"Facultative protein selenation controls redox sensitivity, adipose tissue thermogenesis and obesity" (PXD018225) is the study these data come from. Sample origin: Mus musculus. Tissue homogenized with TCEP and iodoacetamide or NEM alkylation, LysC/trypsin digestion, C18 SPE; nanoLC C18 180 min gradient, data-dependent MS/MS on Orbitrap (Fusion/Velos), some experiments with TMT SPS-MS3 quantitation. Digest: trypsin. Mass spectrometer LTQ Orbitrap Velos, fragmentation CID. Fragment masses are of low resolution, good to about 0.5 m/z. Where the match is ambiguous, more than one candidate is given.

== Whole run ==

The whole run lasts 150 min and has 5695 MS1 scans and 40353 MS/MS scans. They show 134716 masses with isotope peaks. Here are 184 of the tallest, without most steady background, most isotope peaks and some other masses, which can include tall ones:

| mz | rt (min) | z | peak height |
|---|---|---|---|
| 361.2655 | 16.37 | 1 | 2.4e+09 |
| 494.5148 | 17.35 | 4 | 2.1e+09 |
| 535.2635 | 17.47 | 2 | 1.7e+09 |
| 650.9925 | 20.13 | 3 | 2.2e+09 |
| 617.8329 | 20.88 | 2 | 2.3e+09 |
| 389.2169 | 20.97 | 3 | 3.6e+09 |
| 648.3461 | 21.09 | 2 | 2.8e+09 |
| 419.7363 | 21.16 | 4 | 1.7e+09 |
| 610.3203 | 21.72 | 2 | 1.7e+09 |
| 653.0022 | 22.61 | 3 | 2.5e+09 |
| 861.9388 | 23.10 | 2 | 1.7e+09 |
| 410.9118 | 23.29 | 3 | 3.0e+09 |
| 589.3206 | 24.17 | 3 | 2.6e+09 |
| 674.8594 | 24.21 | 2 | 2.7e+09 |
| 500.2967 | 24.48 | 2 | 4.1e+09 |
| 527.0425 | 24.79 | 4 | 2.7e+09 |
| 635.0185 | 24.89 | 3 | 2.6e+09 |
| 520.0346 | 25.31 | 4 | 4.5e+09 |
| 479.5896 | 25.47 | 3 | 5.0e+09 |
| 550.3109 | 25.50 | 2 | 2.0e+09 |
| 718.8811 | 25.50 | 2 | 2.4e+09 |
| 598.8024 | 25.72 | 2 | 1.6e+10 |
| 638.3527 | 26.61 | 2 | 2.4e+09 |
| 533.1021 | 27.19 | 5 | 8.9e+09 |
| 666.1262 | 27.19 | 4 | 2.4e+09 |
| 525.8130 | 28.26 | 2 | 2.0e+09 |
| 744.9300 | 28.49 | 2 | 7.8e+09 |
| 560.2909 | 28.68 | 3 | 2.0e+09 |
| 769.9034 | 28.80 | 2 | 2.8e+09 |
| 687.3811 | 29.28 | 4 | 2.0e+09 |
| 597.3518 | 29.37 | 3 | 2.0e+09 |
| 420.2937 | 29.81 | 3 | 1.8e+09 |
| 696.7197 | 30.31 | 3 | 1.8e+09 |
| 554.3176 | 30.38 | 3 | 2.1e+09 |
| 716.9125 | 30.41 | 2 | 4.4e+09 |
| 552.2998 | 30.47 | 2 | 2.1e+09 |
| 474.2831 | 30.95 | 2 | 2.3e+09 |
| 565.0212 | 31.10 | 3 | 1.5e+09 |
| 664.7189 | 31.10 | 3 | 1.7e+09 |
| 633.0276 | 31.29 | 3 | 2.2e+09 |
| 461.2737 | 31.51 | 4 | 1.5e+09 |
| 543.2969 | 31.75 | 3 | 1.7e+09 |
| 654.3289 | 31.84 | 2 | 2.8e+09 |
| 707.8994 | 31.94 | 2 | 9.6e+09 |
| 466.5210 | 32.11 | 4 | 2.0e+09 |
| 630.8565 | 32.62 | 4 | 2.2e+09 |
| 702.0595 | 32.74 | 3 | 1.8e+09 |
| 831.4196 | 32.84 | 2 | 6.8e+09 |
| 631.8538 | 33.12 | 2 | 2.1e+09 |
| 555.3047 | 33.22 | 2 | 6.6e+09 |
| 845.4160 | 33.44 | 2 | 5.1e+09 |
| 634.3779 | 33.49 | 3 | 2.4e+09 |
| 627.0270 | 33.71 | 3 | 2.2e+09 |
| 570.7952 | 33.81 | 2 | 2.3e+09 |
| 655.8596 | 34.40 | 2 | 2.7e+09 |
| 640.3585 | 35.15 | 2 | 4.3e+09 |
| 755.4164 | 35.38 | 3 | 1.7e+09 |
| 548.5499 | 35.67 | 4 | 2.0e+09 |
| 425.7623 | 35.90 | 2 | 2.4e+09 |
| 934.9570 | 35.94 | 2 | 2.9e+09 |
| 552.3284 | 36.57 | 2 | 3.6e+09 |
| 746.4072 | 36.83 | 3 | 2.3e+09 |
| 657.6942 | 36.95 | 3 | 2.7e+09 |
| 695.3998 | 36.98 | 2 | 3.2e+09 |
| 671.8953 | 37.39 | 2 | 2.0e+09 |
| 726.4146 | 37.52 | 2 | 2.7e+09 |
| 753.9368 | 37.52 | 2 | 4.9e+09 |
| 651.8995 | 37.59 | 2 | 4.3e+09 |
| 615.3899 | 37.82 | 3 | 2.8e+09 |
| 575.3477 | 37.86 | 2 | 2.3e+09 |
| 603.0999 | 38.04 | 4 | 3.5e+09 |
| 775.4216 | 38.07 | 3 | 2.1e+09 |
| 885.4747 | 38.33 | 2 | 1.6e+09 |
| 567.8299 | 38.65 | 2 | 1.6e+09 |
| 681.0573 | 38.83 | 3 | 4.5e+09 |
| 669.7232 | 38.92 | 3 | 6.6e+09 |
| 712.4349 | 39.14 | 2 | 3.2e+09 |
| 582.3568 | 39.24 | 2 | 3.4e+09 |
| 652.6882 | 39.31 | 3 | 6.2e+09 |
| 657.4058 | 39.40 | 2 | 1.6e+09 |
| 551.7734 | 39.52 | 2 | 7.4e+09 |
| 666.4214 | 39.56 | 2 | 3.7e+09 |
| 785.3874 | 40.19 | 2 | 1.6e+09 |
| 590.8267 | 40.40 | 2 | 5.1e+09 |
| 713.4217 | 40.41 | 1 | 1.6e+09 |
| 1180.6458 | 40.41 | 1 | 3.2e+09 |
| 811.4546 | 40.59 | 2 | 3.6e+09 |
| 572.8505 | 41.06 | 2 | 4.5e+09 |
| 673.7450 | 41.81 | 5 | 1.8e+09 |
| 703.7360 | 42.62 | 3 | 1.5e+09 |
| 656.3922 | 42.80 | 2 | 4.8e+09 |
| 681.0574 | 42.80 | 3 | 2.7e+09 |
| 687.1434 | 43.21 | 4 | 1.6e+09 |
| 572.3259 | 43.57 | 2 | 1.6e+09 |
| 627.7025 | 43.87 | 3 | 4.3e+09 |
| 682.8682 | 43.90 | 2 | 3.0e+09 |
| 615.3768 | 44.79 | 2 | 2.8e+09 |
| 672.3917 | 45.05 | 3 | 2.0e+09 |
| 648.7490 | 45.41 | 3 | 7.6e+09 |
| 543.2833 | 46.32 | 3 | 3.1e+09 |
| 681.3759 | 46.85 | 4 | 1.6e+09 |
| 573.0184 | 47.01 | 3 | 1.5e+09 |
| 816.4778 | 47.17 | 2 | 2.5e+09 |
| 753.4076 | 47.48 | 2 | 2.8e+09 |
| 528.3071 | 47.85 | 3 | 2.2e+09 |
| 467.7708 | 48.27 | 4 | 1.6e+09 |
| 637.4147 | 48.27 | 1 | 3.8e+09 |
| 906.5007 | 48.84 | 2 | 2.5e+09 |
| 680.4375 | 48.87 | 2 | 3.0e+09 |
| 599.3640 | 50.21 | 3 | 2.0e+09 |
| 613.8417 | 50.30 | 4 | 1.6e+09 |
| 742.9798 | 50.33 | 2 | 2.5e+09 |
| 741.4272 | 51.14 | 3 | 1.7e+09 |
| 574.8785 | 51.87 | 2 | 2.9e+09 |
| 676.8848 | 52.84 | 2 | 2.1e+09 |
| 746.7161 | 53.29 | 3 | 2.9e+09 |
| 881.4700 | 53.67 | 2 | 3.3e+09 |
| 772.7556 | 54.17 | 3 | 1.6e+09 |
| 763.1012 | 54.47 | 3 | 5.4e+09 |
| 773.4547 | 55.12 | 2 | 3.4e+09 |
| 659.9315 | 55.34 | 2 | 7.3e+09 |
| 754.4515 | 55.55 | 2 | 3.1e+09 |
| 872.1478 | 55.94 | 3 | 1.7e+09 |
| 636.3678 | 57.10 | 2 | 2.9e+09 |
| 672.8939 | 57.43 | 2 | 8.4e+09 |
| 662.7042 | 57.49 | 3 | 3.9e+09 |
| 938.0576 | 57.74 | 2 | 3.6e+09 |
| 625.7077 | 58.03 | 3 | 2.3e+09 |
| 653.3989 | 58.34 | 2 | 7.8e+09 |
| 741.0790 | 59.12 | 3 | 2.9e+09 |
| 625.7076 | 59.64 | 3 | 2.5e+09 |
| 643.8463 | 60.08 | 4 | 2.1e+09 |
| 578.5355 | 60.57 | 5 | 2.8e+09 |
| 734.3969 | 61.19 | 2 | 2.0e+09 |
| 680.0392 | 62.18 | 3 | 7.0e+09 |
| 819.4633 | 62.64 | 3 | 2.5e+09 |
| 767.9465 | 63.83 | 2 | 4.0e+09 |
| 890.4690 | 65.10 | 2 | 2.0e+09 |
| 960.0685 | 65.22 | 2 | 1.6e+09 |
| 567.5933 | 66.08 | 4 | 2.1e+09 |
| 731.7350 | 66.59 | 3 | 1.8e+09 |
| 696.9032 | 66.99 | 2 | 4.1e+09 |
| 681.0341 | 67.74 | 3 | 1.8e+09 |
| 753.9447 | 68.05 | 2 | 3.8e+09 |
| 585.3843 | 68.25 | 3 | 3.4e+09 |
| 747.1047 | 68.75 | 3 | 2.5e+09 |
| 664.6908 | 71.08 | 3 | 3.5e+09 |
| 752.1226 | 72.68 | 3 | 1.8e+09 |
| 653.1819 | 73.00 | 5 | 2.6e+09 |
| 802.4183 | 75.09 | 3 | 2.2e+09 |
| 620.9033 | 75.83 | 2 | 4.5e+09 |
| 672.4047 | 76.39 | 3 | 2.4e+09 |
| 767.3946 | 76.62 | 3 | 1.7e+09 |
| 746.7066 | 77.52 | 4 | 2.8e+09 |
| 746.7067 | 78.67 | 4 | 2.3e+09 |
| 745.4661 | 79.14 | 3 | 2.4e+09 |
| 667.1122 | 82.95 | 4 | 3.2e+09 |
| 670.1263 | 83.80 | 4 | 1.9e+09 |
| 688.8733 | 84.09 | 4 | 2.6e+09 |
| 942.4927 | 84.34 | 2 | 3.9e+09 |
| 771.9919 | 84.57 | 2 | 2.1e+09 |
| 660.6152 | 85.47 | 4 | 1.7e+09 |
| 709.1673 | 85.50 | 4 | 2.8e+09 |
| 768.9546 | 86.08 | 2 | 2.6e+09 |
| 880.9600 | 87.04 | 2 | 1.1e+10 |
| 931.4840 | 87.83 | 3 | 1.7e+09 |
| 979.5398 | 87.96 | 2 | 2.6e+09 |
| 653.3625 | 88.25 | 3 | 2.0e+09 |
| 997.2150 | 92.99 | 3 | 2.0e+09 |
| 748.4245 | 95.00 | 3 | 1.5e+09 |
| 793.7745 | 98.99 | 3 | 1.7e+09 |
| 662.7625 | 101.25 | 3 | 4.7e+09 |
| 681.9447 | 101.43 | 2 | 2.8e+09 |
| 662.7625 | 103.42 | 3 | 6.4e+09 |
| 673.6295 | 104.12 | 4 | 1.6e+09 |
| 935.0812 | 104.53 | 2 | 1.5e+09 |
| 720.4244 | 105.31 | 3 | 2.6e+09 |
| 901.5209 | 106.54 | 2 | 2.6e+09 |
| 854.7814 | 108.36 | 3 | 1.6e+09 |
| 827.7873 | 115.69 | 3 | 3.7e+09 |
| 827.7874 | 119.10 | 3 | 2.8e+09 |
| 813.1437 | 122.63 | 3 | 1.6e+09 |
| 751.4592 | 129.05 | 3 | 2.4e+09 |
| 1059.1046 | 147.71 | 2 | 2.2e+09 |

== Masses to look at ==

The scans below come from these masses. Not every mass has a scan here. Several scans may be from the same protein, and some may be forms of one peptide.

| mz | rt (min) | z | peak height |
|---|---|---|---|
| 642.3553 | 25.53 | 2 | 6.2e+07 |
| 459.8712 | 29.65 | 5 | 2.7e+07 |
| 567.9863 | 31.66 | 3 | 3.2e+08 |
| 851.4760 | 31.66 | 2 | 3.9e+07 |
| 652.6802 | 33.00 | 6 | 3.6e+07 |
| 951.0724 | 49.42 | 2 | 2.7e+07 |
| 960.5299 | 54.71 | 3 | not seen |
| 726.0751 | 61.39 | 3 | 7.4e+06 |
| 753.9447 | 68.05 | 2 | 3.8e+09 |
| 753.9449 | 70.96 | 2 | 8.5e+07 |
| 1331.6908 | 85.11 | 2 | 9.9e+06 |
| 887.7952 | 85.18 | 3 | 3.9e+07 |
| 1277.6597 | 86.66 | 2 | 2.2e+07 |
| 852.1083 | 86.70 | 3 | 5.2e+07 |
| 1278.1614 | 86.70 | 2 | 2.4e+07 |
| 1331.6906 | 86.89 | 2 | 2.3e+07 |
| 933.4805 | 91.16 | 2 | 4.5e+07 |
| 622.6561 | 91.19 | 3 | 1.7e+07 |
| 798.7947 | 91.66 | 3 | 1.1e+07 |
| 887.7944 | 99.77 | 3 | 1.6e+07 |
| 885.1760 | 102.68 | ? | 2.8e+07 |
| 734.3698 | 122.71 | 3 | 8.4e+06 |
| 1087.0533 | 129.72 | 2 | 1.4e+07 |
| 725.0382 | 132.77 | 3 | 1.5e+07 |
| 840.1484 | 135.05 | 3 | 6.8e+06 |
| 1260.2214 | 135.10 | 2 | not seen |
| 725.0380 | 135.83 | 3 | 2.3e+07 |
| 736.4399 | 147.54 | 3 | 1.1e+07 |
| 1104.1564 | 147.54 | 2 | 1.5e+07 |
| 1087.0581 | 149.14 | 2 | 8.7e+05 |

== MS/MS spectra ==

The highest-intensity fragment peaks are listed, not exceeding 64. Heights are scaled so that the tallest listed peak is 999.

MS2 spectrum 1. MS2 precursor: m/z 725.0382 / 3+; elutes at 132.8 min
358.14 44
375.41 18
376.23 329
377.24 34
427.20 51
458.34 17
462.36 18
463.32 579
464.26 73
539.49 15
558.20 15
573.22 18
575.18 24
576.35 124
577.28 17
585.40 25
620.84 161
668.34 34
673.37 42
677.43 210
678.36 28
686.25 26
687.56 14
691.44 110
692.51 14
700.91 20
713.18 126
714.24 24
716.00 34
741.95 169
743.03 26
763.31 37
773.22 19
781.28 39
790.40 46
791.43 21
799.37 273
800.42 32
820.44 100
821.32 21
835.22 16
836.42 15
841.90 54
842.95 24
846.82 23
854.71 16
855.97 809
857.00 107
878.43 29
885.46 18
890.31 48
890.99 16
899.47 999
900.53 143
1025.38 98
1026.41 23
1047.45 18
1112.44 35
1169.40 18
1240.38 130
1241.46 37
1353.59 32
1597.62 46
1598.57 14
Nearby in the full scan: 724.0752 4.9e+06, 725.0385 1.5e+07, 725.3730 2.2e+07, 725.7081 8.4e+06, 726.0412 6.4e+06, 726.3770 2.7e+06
Proposed sequence: (+229.16)-TC(+125.05)GFDFSGALEDISK(+229.16), 0.99
Source protein: Aspartate aminotransferase, mitochondrial (Got2, P05202)
Peak annotations:
376.23 y1
463.32 y2
576.35 y3
691.44 y4
820.44 y5
763.31 b4
878.43 b5
1025.38 b6
1112.44 b7
585.40 b8(2+)
1240.38 b9
620.84 b9(2+)
1353.59 b10
677.43 b10(2+)
741.95 b11(2+)
1597.62 b12
855.97 b13(2+)
899.47 b14(2+)
358.14 y1-H2O
673.37 y4-H2O
668.34 b10-H2O(2+)
790.40 b12-H2O(2+)
846.82 b13-H2O(2+)
890.31 b14-H2O(2+)
377.24 y1 13C
464.26 y2 13C
577.28 y3 13C
692.51 y4 13C
821.32 y5 13C
1026.41 b6 13C
1241.46 b9 13C
1598.57 b12 13C

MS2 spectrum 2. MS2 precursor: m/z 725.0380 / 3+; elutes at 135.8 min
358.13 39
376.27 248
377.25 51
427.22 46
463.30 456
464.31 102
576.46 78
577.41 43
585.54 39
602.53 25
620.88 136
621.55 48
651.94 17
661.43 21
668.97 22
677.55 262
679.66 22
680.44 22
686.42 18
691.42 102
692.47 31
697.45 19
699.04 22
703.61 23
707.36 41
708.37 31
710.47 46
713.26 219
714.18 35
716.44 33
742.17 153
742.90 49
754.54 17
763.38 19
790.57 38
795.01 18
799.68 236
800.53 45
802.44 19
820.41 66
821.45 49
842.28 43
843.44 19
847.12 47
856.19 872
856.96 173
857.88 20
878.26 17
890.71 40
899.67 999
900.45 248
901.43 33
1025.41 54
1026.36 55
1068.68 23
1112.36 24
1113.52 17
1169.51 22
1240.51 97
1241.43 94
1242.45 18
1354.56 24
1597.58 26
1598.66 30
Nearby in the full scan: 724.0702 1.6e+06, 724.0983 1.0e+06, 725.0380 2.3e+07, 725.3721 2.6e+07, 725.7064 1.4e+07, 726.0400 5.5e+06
Same precursor as scan 1, but 3 min later. The peaks in common include scan 1's b12, b13(2+), b14(2+), y1, y2, y3, y4 and y5.
Proposed sequence: (+229.16)-TC(+125.05)GFDFSGALEDISK(+229.16), 0.99
Source protein: Aspartate aminotransferase, mitochondrial (Got2, P05202)
Peak annotations:
376.27 y1
463.30 y2
576.46 y3
691.42 y4
820.41 y5
763.38 b4
1025.41 b6
1112.36 b7
1169.51 b8
1240.51 b9
620.88 b9(2+)
677.55 b10(2+)
742.17 b11(2+)
1597.58 b12
856.19 b13(2+)
899.67 b14(2+)
799.68 b12(2+) or y13-NH3(2+)
377.25 y1 13C
464.31 y2 13C
692.47 y4 13C
1113.52 b7 13C
1241.43 b9 13C
1598.66 b12 13C

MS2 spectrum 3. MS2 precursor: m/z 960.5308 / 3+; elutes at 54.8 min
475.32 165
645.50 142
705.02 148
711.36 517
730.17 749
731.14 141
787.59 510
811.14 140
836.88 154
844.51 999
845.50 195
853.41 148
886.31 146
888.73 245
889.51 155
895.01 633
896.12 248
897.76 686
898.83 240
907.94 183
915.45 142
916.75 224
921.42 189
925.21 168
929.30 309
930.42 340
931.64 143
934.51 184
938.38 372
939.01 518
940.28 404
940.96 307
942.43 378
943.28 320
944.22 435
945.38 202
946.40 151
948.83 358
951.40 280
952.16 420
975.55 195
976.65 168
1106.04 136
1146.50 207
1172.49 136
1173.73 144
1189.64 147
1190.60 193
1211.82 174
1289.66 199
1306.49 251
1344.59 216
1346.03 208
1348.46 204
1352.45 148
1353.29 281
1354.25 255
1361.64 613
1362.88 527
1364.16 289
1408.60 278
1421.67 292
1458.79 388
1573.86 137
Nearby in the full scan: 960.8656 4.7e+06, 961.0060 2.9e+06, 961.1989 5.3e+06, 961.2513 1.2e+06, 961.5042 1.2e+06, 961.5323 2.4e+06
Proposed sequence: (+229.16)-MNLGVGAYRDDNGK(+229.16)PYVLPSVR, 0.99
Source protein: Aspartate aminotransferase, mitochondrial (Got2, P05202)
Peak annotations:
930.42 y8
1458.79 y11
730.17 y11(2+)
1573.86 y12
787.59 y12(2+)
475.32 b2
645.50 b4
1306.49 b10
1421.67 b11
711.36 b11(2+)
975.55 b14(2+)
1106.04 b16(2+)
1211.82 b18(2+)
1353.29 b21(2+)
1289.66 b10-NH3

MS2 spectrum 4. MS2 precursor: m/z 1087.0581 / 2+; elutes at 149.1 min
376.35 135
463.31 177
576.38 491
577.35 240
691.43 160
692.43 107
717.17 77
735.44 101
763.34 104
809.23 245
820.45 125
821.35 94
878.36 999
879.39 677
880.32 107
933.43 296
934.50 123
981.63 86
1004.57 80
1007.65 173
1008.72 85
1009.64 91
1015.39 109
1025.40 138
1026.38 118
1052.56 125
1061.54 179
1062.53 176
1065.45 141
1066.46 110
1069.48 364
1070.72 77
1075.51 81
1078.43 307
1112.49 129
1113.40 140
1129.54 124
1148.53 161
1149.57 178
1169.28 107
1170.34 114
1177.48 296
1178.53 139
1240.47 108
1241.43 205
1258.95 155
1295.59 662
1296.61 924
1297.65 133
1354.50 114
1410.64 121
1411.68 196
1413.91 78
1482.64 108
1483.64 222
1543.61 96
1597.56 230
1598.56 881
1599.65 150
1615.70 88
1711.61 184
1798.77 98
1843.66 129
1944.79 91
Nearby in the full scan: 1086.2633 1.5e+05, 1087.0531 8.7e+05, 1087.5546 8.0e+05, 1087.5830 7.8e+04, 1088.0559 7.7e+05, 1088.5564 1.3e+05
The same neutral mass as scan 1, in a different charge state, but 16 min later. Recurring here: that scan's b7, b9, b12, y1, y2, y3, y4 and y5.
Proposed sequence: (+229.16)-TC(+125.05)GFDFSGALEDISK(+229.16), 0.99
Source protein: Aspartate aminotransferase, mitochondrial (Got2, P05202)
Peak annotations:
376.35 y1
463.31 y2
576.38 y3
691.43 y4
820.45 y5
933.43 y6
1004.57 y7
1061.54 y8
1148.53 y9
1295.59 y10
1410.64 y11
763.34 b4
878.36 b5
1025.40 b6
1112.49 b7
1169.28 b8
1240.47 b9
1482.64 b11
1597.56 b12
735.44 a4
577.35 y3 13C
879.39 b5 13C
934.50 y6 13C

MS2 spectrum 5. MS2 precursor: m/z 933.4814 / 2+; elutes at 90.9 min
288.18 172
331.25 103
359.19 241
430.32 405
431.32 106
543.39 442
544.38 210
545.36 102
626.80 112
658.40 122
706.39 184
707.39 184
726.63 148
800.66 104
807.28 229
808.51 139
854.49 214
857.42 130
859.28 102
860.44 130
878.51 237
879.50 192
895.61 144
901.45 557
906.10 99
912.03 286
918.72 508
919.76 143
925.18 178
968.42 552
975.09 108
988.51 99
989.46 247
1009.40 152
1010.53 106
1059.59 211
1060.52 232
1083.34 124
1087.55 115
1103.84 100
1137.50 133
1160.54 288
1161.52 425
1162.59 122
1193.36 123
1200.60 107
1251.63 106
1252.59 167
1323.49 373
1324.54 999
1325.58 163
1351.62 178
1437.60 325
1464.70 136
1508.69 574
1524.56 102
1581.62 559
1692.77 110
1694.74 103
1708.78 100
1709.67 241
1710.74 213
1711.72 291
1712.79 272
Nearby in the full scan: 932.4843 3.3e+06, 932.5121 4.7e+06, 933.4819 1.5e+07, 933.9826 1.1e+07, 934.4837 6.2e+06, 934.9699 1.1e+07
Proposed sequence: (+229.16)-EAIYTAMNQVLC(+125.05)R, 0.99
Source protein: Acyl-CoA dehydrogenase family member 10 (Acad10, Q8K370)
Peak annotations:
857.42 y6
988.51 y7
1059.59 y8
1160.54 y9
1323.49 y10
359.19 b1
430.32 b2
543.39 b3
706.39 b4
807.28 b5
878.51 b6
1009.40 b7
1251.63 b9
860.44 b6-H2O
331.25 a1
431.32 b2 13C
544.38 b3 13C
1010.53 b7 13C

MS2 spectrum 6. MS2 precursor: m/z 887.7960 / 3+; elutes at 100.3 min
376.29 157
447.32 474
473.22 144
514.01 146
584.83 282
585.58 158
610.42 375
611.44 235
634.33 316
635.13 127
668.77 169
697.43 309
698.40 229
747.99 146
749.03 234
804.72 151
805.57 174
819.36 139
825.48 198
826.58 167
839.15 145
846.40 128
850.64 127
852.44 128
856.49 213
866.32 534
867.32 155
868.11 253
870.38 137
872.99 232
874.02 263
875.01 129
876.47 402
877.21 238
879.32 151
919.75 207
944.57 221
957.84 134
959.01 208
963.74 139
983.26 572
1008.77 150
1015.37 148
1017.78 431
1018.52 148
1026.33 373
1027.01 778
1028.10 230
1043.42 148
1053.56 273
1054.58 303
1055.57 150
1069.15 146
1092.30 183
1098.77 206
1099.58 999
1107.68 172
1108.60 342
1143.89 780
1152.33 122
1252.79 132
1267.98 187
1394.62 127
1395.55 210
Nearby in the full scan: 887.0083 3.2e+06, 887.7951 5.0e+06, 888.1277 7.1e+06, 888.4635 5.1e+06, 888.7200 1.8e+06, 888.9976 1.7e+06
Proposed sequence: (+229.16)-HFIEQGINVC(+125.05)LC(+125.05)QSYAK(+229.16), 0.99
Source protein: Aspartate aminotransferase, mitochondrial (Got2, P05202)
Peak annotations:
376.29 y1
447.32 y2
610.42 y3
697.43 y4
825.48 y5
1053.56 y6
1394.62 y8
1054.58 b7
584.83 b8(2+)
634.33 b9(2+)
983.26 b13(2+)
1026.33 b14(2+)
1143.89 b16(2+)
856.49 a5
804.72 y10(2+) or b11(2+)
1017.78 y14(2+) or b14-H2O(2+)
1055.57 b7 13C

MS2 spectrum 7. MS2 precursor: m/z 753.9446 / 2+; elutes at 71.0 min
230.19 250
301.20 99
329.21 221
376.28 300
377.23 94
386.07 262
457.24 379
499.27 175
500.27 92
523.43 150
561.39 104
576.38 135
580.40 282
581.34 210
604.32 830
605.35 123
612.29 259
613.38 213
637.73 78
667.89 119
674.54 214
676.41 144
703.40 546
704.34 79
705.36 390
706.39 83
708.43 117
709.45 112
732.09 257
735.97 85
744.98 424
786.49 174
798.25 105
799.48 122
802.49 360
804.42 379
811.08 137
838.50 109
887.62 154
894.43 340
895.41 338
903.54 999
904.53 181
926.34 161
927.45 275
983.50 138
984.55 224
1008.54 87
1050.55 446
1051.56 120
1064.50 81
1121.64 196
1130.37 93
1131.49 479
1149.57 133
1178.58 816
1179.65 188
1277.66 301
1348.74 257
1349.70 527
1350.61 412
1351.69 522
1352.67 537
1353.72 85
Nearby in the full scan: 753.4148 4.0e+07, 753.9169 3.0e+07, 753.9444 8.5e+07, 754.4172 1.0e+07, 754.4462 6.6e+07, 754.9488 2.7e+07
Proposed sequence: (+229.16)-VGAFTVVC(+125.05)K(+229.16), 0.99
Source protein: Aspartate aminotransferase, mitochondrial (Got2, P05202)
Peak annotations:
376.28 y1
703.40 y3
802.49 y4
1050.55 y6
1121.64 y7
561.39 y7(2+)
1178.58 y8
329.21 b1
386.07 b2
457.24 b3
705.36 b5
804.42 b6
1131.49 b8
786.49 b6-H2O
301.20 a1
604.32 y2 or b4
903.54 y5 or b7
744.98 prec-H2O(2+)
377.23 y1 13C
704.34 y3 13C
706.39 b5 13C
1051.56 y6 13C
1179.65 y8 13C

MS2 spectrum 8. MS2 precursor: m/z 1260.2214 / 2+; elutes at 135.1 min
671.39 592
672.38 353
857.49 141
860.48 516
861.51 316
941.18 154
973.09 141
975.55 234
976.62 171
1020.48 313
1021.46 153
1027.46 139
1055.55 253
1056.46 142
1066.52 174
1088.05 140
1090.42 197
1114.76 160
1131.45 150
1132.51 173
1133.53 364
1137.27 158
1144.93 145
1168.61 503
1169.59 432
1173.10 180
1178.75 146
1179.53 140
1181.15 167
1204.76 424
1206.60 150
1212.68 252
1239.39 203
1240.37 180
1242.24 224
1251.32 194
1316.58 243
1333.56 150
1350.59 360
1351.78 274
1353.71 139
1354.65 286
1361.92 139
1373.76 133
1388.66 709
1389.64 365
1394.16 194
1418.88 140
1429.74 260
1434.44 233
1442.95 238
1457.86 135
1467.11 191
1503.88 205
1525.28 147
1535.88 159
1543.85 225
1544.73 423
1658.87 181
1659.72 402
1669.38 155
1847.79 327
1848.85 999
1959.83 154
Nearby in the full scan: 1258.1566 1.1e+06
Proposed sequence: (+229.16)-LSLQPSEAIFLDDLGSNLK(+229.16) as its M+1 isotope, 0.70
Source protein: Acyl-CoA dehydrogenase family member 10 (Acad10, Q8K370), if the peptide is right
Peak annotations:
860.48 y6
975.55 y7
1090.42 y8
1350.59 y10
1847.79 y15
671.39 b4
1055.55 b8
1168.61 b9
1543.85 b12
1658.87 b13
1027.46 a8
861.51 y6 13C
976.62 y7 13C
1056.46 b8 13C
1169.59 b9 13C
1351.78 y10 13C

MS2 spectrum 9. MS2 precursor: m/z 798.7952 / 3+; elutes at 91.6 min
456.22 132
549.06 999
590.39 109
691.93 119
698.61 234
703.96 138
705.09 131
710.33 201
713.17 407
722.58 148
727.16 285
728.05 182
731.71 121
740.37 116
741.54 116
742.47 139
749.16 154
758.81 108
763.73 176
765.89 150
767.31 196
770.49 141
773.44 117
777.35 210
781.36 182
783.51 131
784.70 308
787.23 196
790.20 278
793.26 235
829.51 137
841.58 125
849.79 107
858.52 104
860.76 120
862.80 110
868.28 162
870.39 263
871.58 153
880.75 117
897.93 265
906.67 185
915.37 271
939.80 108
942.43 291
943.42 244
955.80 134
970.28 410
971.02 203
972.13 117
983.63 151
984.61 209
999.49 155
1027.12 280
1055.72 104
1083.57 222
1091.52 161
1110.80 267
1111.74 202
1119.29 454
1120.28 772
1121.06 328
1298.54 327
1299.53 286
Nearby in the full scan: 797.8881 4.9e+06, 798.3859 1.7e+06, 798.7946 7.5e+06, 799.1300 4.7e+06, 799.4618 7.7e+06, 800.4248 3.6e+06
Proposed sequence: (+229.16)-LSC(+125.05)NGLGPSDLLGK(+229.16)PLAR, 0.90
Source protein: cGMP-dependent 3',5'-cyclic phosphodiesterase (Pde2a, Q922S4)
Peak annotations:
456.22 y4
870.39 y6
983.63 y7
698.61 y11(2+)
727.16 y12(2+)
783.51 y13(2+)
942.43 b6
999.49 b7
970.28 b14(2+)
1110.80 b17(2+)
549.06 y8(2+) or b8(2+)
1298.54 b10 or y10
871.58 y6 13C

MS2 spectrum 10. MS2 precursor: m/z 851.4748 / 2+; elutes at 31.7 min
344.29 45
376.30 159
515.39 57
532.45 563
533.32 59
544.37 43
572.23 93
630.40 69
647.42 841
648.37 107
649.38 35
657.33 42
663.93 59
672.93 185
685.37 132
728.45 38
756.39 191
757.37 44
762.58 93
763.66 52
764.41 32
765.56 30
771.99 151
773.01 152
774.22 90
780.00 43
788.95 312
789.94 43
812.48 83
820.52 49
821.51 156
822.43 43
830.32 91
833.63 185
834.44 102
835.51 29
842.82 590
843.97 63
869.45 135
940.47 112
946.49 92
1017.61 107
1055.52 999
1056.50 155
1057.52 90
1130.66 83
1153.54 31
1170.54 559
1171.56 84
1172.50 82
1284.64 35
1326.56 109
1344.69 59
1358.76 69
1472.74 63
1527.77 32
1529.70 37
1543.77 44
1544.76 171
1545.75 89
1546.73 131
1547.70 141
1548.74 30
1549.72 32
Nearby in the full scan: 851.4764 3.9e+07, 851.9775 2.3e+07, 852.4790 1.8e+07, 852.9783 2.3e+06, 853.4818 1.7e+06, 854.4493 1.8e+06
Proposed sequence: (+229.16)-NC(+125.05)LALADDRK(+229.16), 0.99
Source protein: Core histone macro-H2A.1 (Macroh2a1, Q9QZQ8)
Peak annotations:
376.30 y1
532.45 y2
647.42 y3
762.58 y4
833.63 y5
946.49 y6
1017.61 y7
1130.66 y8
1358.76 y9
344.29 b1
572.23 b2
685.37 b3
756.39 b4
869.45 b5
940.47 b6
1055.52 b7
1170.54 b8
1326.56 b9
663.93 b9(2+)
515.39 y2-NH3
630.40 y3-NH3
1153.54 b8-NH3
544.37 a2
657.33 a3
728.45 a4
842.82 prec-H2O(2+)
533.32 y2 13C
648.37 y3 13C
757.37 b4 13C
763.66 y4 13C
834.44 y5 13C
1056.50 b7 13C
1171.56 b8 13C

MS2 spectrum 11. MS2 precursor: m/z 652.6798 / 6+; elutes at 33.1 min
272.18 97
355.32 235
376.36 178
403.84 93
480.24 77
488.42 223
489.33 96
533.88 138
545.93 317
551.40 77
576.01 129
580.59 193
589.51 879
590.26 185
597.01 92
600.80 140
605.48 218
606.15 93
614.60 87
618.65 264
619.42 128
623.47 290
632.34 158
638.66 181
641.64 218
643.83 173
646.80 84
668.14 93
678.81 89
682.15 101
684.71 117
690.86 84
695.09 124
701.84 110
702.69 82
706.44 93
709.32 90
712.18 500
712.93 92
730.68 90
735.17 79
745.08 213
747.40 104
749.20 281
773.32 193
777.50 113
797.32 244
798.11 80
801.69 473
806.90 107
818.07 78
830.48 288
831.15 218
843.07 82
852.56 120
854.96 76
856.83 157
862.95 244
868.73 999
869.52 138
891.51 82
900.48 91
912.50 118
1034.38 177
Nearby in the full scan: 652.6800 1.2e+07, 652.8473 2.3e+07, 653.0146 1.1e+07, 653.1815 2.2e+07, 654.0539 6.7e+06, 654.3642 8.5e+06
Proposed sequence: (+229.16)-LHDNPLTDENK(+229.16)EHEADTANMSDK(+229.16)ELK(+229.16), 0.99
Source protein: N-alpha-acetyltransferase 15, NatA auxiliary subunit (Naa15, Q80UM3)
Peak annotations:
376.36 y1
545.93 y5(2+)
589.51 y6(2+)
712.18 y8(2+)
480.24 b2
709.32 b4
355.32 b4(2+)
403.84 b5(2+)
868.73 b11(2+) or b19(3+)

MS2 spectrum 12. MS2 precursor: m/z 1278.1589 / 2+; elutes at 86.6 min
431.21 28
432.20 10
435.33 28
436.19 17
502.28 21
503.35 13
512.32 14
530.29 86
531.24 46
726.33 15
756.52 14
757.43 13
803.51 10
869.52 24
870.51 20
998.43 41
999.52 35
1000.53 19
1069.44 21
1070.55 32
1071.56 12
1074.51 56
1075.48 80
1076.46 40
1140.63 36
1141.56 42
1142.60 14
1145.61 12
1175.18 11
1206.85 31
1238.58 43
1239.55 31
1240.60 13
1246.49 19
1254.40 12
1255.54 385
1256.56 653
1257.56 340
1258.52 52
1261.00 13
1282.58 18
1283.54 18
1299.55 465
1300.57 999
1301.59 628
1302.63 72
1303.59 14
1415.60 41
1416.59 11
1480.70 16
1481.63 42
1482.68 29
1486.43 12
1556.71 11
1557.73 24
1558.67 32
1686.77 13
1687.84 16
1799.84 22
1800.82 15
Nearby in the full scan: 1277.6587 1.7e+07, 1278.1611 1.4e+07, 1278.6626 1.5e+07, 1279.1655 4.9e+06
Proposed sequence: (+229.16)-NSVPELEAADPGAPSSGPVDLFR as its M+1 isotope, 0.95
Source protein: Leukocyte receptor cluster member 1 homolog (Leng1, Q9DB98)
Peak annotations:
435.33 y3
1074.51 y10
1299.55 y13
431.21 b2
530.29 b3
869.52 b6
998.43 b7
1069.44 b8
1140.63 b9
1255.54 b10
1480.70 b13
1238.58 b10-NH3
502.28 a3
432.20 b2 13C
1239.55 b10-NH3 13C

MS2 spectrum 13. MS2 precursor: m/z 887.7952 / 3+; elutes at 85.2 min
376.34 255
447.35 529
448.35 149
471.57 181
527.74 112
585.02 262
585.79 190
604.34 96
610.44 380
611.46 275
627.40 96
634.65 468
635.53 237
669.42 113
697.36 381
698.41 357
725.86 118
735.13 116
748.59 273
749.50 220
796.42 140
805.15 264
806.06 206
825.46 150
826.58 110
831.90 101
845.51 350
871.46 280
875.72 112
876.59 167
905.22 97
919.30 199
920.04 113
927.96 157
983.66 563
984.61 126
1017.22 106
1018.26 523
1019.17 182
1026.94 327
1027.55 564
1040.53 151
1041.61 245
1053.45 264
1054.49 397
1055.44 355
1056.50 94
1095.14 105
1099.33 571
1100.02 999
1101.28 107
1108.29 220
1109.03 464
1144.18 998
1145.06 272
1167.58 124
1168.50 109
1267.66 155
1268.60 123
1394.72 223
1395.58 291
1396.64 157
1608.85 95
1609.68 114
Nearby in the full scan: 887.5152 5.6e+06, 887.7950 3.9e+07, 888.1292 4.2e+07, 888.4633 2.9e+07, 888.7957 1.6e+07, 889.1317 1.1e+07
Same precursor as scan 6, but 15 min earlier. Recurring here: that scan's b9(2+), y1, y2, y3, y4, y5, y6 and y8.
Proposed sequence: (+229.16)-HFIEQGINVC(+125.05)LC(+125.05)QSYAK(+229.16), 0.99
Source protein: Aspartate aminotransferase, mitochondrial (Got2, P05202)
Peak annotations:
376.34 y1
447.35 y2
610.44 y3
697.36 y4
825.46 y5
1053.45 y6
1394.72 y8
1018.26 y14(2+)
627.40 b3
471.57 b6(2+)
1054.49 b7
585.02 b8(2+)
1267.66 b9
634.65 b9(2+)
748.59 b10(2+)
1608.85 b11
805.15 b11(2+)
919.30 b12(2+)
1026.94 b14(2+)
1108.29 b15(2+)
527.74 b7(2+) or y6(2+)
448.35 y2 13C
1268.60 b9 13C
1609.68 b11 13C

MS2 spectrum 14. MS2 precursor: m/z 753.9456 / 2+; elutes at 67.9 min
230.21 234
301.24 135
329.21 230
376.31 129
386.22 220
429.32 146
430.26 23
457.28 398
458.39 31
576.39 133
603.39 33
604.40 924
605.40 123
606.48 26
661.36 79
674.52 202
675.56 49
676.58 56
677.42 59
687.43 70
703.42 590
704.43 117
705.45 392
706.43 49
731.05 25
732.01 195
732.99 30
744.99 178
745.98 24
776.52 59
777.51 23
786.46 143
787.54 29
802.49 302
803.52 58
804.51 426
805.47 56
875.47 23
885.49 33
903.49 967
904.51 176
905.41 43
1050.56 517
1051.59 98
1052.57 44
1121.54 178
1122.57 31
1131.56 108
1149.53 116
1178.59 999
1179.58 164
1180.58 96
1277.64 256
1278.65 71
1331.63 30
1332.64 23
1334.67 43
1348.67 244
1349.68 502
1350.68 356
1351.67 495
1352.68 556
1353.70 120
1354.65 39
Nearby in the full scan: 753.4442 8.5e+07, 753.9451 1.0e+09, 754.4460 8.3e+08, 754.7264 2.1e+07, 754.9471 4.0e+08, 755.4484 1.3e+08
The same precursor as scan 7, but 3 min earlier. The peaks in common include that scan's b6, b8, y1, y3, y4, y6, y7 and y8.
Proposed sequence: (+229.16)-VGAFTVVC(+125.05)K(+229.16), 0.99
Source protein: Aspartate aminotransferase, mitochondrial (Got2, P05202)
Peak annotations:
376.31 y1
703.42 y3
802.49 y4
903.49 y5
1050.56 y6
1121.54 y7
1178.59 y8
329.21 b1
386.22 b2
457.28 b3
705.45 b5
804.51 b6
1131.56 b8
687.43 b5-H2O
786.46 b6-H2O
301.24 a1
429.32 a3
576.39 a4
677.42 a5
776.52 a6
875.47 a7
604.40 y2 or b4
744.99 prec-H2O(2+)
458.39 b3 13C
704.43 y3 13C
706.43 b5 13C
787.54 b6-H2O 13C
803.52 y4 13C
805.47 b6 13C
904.51 y5 13C
1051.59 y6 13C
1122.57 y7 13C
1179.58 y8 13C

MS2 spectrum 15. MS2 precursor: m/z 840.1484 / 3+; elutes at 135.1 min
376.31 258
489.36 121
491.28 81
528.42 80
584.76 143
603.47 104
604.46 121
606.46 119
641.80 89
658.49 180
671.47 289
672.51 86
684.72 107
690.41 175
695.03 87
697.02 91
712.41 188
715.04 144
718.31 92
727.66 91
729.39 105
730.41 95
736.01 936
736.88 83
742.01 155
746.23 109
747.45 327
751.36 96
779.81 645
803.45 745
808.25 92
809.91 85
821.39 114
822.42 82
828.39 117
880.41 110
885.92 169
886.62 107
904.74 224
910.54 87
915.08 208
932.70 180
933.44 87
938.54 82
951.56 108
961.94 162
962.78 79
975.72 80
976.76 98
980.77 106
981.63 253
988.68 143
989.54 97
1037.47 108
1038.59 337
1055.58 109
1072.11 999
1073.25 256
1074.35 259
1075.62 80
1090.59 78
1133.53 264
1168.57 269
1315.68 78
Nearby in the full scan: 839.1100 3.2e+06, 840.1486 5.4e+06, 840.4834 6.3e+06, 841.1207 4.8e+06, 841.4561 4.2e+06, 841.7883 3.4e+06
Proposed sequence: (+229.16)-LSLQPSEAIFLDDLGSNLK(+229.16), 0.99
Source protein: Acyl-CoA dehydrogenase family member 10 (Acad10, Q8K370)
Peak annotations:
376.31 y1
489.36 y2
603.47 y3
690.41 y4
747.45 y5
975.72 y7
1090.59 y8
988.68 y16(2+)
671.47 b4
1055.58 b8
528.42 b8(2+)
584.76 b9(2+)
1315.68 b10
658.49 b10(2+)
715.04 b11(2+)
886.62 b14(2+)
915.08 b15(2+)
1072.11 b18(2+)
729.39 y5-H2O
1038.59 b8-NH3
672.51 b4 13C

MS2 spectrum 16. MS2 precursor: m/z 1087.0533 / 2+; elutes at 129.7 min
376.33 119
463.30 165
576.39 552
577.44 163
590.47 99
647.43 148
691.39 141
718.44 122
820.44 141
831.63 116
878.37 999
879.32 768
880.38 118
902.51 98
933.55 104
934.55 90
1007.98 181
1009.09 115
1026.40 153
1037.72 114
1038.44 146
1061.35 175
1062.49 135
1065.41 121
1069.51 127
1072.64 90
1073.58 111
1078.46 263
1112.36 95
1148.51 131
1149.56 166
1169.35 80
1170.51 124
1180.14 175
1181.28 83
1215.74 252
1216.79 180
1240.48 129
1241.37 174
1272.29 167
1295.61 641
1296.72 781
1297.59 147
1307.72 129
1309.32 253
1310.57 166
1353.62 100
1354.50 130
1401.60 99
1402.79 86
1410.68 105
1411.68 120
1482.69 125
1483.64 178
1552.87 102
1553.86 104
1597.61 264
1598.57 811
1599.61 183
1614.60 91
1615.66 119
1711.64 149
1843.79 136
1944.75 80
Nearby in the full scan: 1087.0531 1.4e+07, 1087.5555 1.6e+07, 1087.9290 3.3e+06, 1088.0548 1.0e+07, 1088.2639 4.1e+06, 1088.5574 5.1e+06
The same neutral mass as scan 2, in a different charge state, but 6 min earlier. Shared peaks include scan 2's b8, b9, b12, y1, y2, y3, y4 and y5.
Proposed sequence: (+229.16)-TC(+125.05)GFDFSGALEDISK(+229.16), 0.99
Source protein: Aspartate aminotransferase, mitochondrial (Got2, P05202)
Peak annotations:
376.33 y1
463.30 y2
576.39 y3
691.39 y4
820.44 y5
933.55 y6
1148.51 y9
1295.61 y10
1410.68 y11
878.37 b5
1112.36 b7
1169.35 b8
1240.48 b9
1353.62 b10
1482.69 b11
1597.61 b12
577.44 y3 13C

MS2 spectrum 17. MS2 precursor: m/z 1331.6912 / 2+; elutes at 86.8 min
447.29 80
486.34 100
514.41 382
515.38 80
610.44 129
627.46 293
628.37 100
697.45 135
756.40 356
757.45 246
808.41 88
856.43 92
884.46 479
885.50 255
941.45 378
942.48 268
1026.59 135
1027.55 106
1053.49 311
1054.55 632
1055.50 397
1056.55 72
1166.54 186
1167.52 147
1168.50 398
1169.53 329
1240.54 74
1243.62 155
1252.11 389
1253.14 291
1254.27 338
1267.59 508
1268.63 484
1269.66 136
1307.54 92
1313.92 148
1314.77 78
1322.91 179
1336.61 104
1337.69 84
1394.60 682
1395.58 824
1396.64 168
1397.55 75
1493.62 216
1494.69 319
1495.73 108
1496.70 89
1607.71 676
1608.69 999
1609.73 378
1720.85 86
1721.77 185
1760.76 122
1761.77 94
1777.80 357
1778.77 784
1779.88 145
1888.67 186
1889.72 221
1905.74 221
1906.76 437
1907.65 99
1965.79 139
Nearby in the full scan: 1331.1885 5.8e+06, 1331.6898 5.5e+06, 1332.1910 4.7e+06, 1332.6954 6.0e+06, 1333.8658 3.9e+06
Proposed sequence: (+229.16)-HFIEQGINVC(+125.05)LC(+125.05)QSYAK(+229.16) as its M+1 isotope, 0.98
Source protein: Aspartate aminotransferase, mitochondrial (Got2, P05202)
Peak annotations:
447.29 y2
610.44 y3
697.45 y4
1053.49 y6
1166.54 y7
1394.60 y8
1493.62 y9
1607.71 y10
1720.85 y11
1777.80 y12
1905.74 y13
514.41 b2
627.46 b3
756.40 b4
884.46 b5
941.45 b6
1054.55 b7
1168.50 b8
1267.59 b9
1495.73 b10
1608.69 b11
808.41 y5-NH3
1760.76 y12-NH3
486.34 a2
856.43 a5
1026.59 a7 or b14(2+)
1322.91 prec-NH3(2+)
515.38 b2 13C
628.37 b3 13C
885.50 b5 13C
942.48 b6 13C
1055.50 b7 13C
1167.52 y7 13C
1169.53 b8 13C
1268.63 b9 13C
1496.70 b10 13C
1609.73 b11 13C
1761.77 y12-NH3 13C

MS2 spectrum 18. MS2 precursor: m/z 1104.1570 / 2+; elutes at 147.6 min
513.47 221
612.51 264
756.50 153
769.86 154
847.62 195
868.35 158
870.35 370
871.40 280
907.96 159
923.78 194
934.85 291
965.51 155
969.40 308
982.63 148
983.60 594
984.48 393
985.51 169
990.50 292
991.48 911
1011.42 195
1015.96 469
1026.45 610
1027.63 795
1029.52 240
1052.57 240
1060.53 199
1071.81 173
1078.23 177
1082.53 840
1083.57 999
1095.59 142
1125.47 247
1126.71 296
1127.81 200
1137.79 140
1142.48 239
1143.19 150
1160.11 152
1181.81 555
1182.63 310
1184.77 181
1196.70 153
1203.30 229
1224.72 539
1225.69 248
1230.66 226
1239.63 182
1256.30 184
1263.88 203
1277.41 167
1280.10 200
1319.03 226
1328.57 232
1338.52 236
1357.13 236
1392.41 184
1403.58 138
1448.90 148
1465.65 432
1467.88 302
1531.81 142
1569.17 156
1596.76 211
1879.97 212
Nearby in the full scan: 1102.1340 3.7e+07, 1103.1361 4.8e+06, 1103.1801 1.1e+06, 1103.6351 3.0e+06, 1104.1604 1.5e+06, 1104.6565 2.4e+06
Proposed sequence: (+229.16)-VAIVEELVVGYETSLK(+229.16), 0.90
Source protein: N-alpha-acetyltransferase 15, NatA auxiliary subunit (Naa15, Q80UM3)
Peak annotations:
969.40 y6
1026.45 y7
1125.47 y8
1224.72 y9
513.47 b3
612.51 b4
870.35 b6
983.60 b7
1082.53 b8
1181.81 b9
965.51 b7-H2O
984.48 b7 13C
1182.63 b9 13C
1225.69 y9 13C

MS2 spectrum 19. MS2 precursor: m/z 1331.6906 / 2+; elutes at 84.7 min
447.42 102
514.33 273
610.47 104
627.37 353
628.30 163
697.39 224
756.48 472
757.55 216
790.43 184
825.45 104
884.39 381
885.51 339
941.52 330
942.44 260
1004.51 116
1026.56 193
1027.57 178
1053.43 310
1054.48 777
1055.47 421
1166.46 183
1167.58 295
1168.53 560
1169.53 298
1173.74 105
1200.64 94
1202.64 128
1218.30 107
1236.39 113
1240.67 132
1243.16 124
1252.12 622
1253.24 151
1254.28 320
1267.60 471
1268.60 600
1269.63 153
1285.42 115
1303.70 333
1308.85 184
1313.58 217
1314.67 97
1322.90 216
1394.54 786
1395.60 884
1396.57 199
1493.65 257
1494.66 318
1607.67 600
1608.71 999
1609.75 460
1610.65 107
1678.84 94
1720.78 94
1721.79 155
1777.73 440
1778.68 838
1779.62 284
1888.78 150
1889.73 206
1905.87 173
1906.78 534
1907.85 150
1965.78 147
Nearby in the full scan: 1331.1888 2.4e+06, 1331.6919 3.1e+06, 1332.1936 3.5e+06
Proposed sequence: (+229.16)-HFIEQGINVC(+125.05)LC(+125.05)QSYAK(+229.16) as its M+1 isotope, 0.99
Source protein: Aspartate aminotransferase, mitochondrial (Got2, P05202)
Peak annotations:
447.42 y2
610.47 y3
697.39 y4
825.45 y5
1053.43 y6
1166.46 y7
1394.54 y8
1493.65 y9
1607.67 y10
1720.78 y11
1777.73 y12
1905.87 y13
514.33 b2
627.37 b3
756.48 b4
884.39 b5
941.52 b6
1054.48 b7
1168.53 b8
1267.60 b9
1608.71 b11
1888.78 y13-NH3
1026.56 a7 or b14(2+)
628.30 b3 13C
757.55 b4 13C
1055.47 b7 13C
1169.53 b8 13C
1609.75 b11 13C
1889.73 y13-NH3 13C

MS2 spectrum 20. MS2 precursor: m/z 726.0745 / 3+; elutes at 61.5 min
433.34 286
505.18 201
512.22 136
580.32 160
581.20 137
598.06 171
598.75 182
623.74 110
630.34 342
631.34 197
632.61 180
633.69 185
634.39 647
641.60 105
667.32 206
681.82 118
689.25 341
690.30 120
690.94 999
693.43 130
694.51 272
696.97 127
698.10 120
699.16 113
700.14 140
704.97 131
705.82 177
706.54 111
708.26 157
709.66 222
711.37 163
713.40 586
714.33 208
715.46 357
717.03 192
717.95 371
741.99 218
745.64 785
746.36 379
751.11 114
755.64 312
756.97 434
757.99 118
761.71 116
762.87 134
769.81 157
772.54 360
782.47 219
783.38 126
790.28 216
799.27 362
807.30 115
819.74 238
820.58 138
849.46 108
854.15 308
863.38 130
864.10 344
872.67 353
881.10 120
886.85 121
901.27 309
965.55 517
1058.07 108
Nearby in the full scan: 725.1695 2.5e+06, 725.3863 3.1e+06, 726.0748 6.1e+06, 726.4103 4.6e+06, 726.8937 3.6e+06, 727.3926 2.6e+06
Proposed sequence: (+229.16)-IHSVDLQATSLDSFGK(+229.16), 0.60; else (+229.16)-QFGAQVHRRSSETSK(+229.16), 0.05
Source protein: Acyl-CoA dehydrogenase family member 10 (Acad10, Q8K370), if the peptide is right
Peak annotations, assuming the first:
433.34 y2
580.32 y3
667.32 y4
782.47 y5
598.06 b9(2+)
641.60 b10(2+)
755.64 b12(2+)
799.27 b13(2+)
872.67 b14(2+)
901.27 b15(2+)
783.38 y5 13C

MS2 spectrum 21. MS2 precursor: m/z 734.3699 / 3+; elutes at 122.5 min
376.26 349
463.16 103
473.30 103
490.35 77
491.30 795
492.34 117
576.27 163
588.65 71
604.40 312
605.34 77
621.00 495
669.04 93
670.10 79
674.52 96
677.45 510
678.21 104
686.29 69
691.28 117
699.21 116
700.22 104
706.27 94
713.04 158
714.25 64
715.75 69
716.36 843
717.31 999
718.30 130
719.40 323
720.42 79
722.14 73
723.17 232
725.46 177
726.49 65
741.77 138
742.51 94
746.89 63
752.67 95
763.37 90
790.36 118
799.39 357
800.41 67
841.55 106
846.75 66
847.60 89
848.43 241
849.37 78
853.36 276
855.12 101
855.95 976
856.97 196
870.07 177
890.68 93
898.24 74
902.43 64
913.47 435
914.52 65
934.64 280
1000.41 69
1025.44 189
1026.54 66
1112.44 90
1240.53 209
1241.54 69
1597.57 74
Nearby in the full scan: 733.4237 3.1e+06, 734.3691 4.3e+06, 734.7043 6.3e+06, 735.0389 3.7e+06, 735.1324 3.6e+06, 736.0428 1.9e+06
Against scan 4, this peptide measures about 27.99 Da heavier. Shared peaks include that scan's b4, b6, b7, b9, b12 and y1. Moved by the same mass: scan 4's y2 to 491.30, y3 to 604.40, y4 to 719.40, y5 to 848.43.
Proposed sequence: (+229.16)-TC(+125.05)GFDFSGALEDIS(+27.99)K(+229.16), 0.90
Source protein: Aspartate aminotransferase, mitochondrial (Got2, P05202)
Peak annotations:
376.26 y1
491.30 y2
604.40 y3
719.40 y4
848.43 y5
763.37 b4
1025.44 b6
1112.44 b7
1240.53 b9
621.00 b9(2+)
677.45 b10(2+)
741.77 b11(2+)
1597.57 b12
799.39 b12(2+)
855.95 b13(2+)
913.47 b14(2+)
473.30 y2-H2O
576.27 b8-H2O(2+)
790.36 b12-H2O(2+)
492.34 y2 13C
605.34 y3 13C
720.42 y4 13C
849.37 y5 13C
1026.54 b6 13C
1241.54 b9 13C

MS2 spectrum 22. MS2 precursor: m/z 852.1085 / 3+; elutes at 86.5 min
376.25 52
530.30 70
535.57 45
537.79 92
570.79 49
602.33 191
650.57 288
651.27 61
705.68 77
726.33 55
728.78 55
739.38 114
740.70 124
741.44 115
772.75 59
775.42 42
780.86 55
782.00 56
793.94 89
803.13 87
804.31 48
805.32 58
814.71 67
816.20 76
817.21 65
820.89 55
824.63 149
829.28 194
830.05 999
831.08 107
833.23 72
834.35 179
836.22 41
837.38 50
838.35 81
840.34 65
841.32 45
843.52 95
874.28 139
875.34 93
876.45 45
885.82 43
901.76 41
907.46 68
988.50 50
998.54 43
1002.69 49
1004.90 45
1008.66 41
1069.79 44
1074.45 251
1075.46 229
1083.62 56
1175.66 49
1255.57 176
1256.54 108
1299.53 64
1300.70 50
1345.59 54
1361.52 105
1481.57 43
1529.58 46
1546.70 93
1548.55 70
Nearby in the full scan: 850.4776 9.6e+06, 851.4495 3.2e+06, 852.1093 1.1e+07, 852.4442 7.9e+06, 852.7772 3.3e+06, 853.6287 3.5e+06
Proposed sequence: (+229.16)-NSVPELEAADPGAPSSGPVDLFR, 0.90
Source protein: Leukocyte receptor cluster member 1 homolog (Leng1, Q9DB98)
Peak annotations:
803.13 y7
1074.45 y10
537.79 y10(2+)
1299.53 y13
650.57 y13(2+)
843.52 y17(2+)
530.30 b3
998.54 b7
1255.57 b10
740.70 b13(2+)
834.35 y17-H2O(2+)
739.38 b5-NH3
804.31 y7 13C
1256.54 b10 13C
1300.70 y13 13C

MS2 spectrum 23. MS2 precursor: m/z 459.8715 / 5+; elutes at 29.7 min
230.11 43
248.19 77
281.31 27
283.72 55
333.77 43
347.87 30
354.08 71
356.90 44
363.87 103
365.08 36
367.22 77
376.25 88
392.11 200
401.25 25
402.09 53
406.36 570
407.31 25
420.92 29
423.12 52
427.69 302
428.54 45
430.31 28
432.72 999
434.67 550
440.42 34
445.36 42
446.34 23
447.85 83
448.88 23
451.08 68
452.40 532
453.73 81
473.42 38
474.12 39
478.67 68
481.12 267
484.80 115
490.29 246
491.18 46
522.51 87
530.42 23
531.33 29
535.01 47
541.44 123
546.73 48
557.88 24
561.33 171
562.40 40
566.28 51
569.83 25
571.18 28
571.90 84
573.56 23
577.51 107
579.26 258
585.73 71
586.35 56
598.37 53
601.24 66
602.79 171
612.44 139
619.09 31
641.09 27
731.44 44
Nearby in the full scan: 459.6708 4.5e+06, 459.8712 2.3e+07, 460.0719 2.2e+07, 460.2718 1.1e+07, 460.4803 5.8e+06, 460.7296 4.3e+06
Proposed sequence: none found

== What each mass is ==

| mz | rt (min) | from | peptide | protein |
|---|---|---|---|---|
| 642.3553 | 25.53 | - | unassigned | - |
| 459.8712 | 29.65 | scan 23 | unassigned | - |
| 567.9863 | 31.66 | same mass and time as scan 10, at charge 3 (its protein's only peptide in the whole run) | (+229.16)-NC(+125.05)LALADDRK(+229.16) | Macroh2a1 (rests on one peptide) |
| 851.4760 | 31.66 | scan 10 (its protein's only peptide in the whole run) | (+229.16)-NC(+125.05)LALADDRK(+229.16) | Macroh2a1 (rests on one peptide) |
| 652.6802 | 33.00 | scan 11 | (+229.16)-LHDNPLTDENK(+229.16)EHEADTANMSDK(+229.16)ELK(+229.16) | Naa15 |
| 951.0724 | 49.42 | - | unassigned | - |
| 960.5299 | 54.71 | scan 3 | (+229.16)-MNLGVGAYRDDNGK(+229.16)PYVLPSVR | Got2 |
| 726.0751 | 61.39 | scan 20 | (+229.16)-IHSVDLQATSLDSFGK(+229.16) (uncertain) | Acad10, if the peptide is right |
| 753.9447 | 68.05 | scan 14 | (+229.16)-VGAFTVVC(+125.05)K(+229.16) | Got2 |
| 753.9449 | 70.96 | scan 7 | (+229.16)-VGAFTVVC(+125.05)K(+229.16) | Got2 |
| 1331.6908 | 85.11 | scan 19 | (+229.16)-HFIEQGINVC(+125.05)LC(+125.05)QSYAK(+229.16) as its M+1 isotope | Got2 |
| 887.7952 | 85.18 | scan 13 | (+229.16)-HFIEQGINVC(+125.05)LC(+125.05)QSYAK(+229.16) | Got2 |
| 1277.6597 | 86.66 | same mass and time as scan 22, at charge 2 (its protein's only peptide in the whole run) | (+229.16)-NSVPELEAADPGAPSSGPVDLFR | Leng1 (rests on one peptide) |
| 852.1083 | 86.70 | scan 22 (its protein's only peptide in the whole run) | (+229.16)-NSVPELEAADPGAPSSGPVDLFR | Leng1 (rests on one peptide) |
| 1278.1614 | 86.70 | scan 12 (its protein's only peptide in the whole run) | (+229.16)-NSVPELEAADPGAPSSGPVDLFR as its M+1 isotope | Leng1 (rests on one peptide) |
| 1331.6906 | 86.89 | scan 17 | (+229.16)-HFIEQGINVC(+125.05)LC(+125.05)QSYAK(+229.16) as its M+1 isotope | Got2 |
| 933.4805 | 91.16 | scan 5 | (+229.16)-EAIYTAMNQVLC(+125.05)R | Acad10 |
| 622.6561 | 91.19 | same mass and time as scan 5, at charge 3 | (+229.16)-EAIYTAMNQVLC(+125.05)R | Acad10 |
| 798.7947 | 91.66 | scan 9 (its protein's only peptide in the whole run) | (+229.16)-LSC(+125.05)NGLGPSDLLGK(+229.16)PLAR | Pde2a (rests on one peptide) |
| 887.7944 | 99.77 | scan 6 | (+229.16)-HFIEQGINVC(+125.05)LC(+125.05)QSYAK(+229.16) | Got2 |
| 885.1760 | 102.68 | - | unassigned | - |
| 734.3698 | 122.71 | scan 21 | (+229.16)-TC(+125.05)GFDFSGALEDIS(+27.99)K(+229.16) | Got2 |
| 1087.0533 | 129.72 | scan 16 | (+229.16)-TC(+125.05)GFDFSGALEDISK(+229.16) | Got2 |
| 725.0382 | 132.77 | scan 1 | (+229.16)-TC(+125.05)GFDFSGALEDISK(+229.16) | Got2 |
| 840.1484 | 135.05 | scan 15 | (+229.16)-LSLQPSEAIFLDDLGSNLK(+229.16) | Acad10 |
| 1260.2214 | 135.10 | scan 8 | (+229.16)-LSLQPSEAIFLDDLGSNLK(+229.16) as its M+1 isotope (uncertain) | Acad10, if the peptide is right |
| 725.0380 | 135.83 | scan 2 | (+229.16)-TC(+125.05)GFDFSGALEDISK(+229.16) | Got2 |
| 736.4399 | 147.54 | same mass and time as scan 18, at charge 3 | (+229.16)-VAIVEELVVGYETSLK(+229.16) | Naa15 |
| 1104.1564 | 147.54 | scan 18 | (+229.16)-VAIVEELVVGYETSLK(+229.16) | Naa15 |
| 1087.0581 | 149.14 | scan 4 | (+229.16)-TC(+125.05)GFDFSGALEDISK(+229.16) | Got2 |

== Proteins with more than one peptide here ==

- Scans 1, 2, 3, 4, 6, 7, 13, 14, 16, 17, 19 and 21: 4 peptides of Aspartate aminotransferase, mitochondrial (Got2, P05202). These scans cover residues 60-81, 186-200, 263-279 and 288-296 of its 430 residues.
- Scans 5 and 15: 2 peptides of Acyl-CoA dehydrogenase family member 10 (Acad10, Q8K370). These scans cover residues 201-219 and 385-397 of its 1069 residues. Scans 8 and 20 may belong here too.
- Scans 11 and 18: 2 peptides of N-alpha-acetyltransferase 15, NatA auxiliary subunit (Naa15, Q80UM3). These scans cover residues 339-354 and 568-593 of its 865 residues.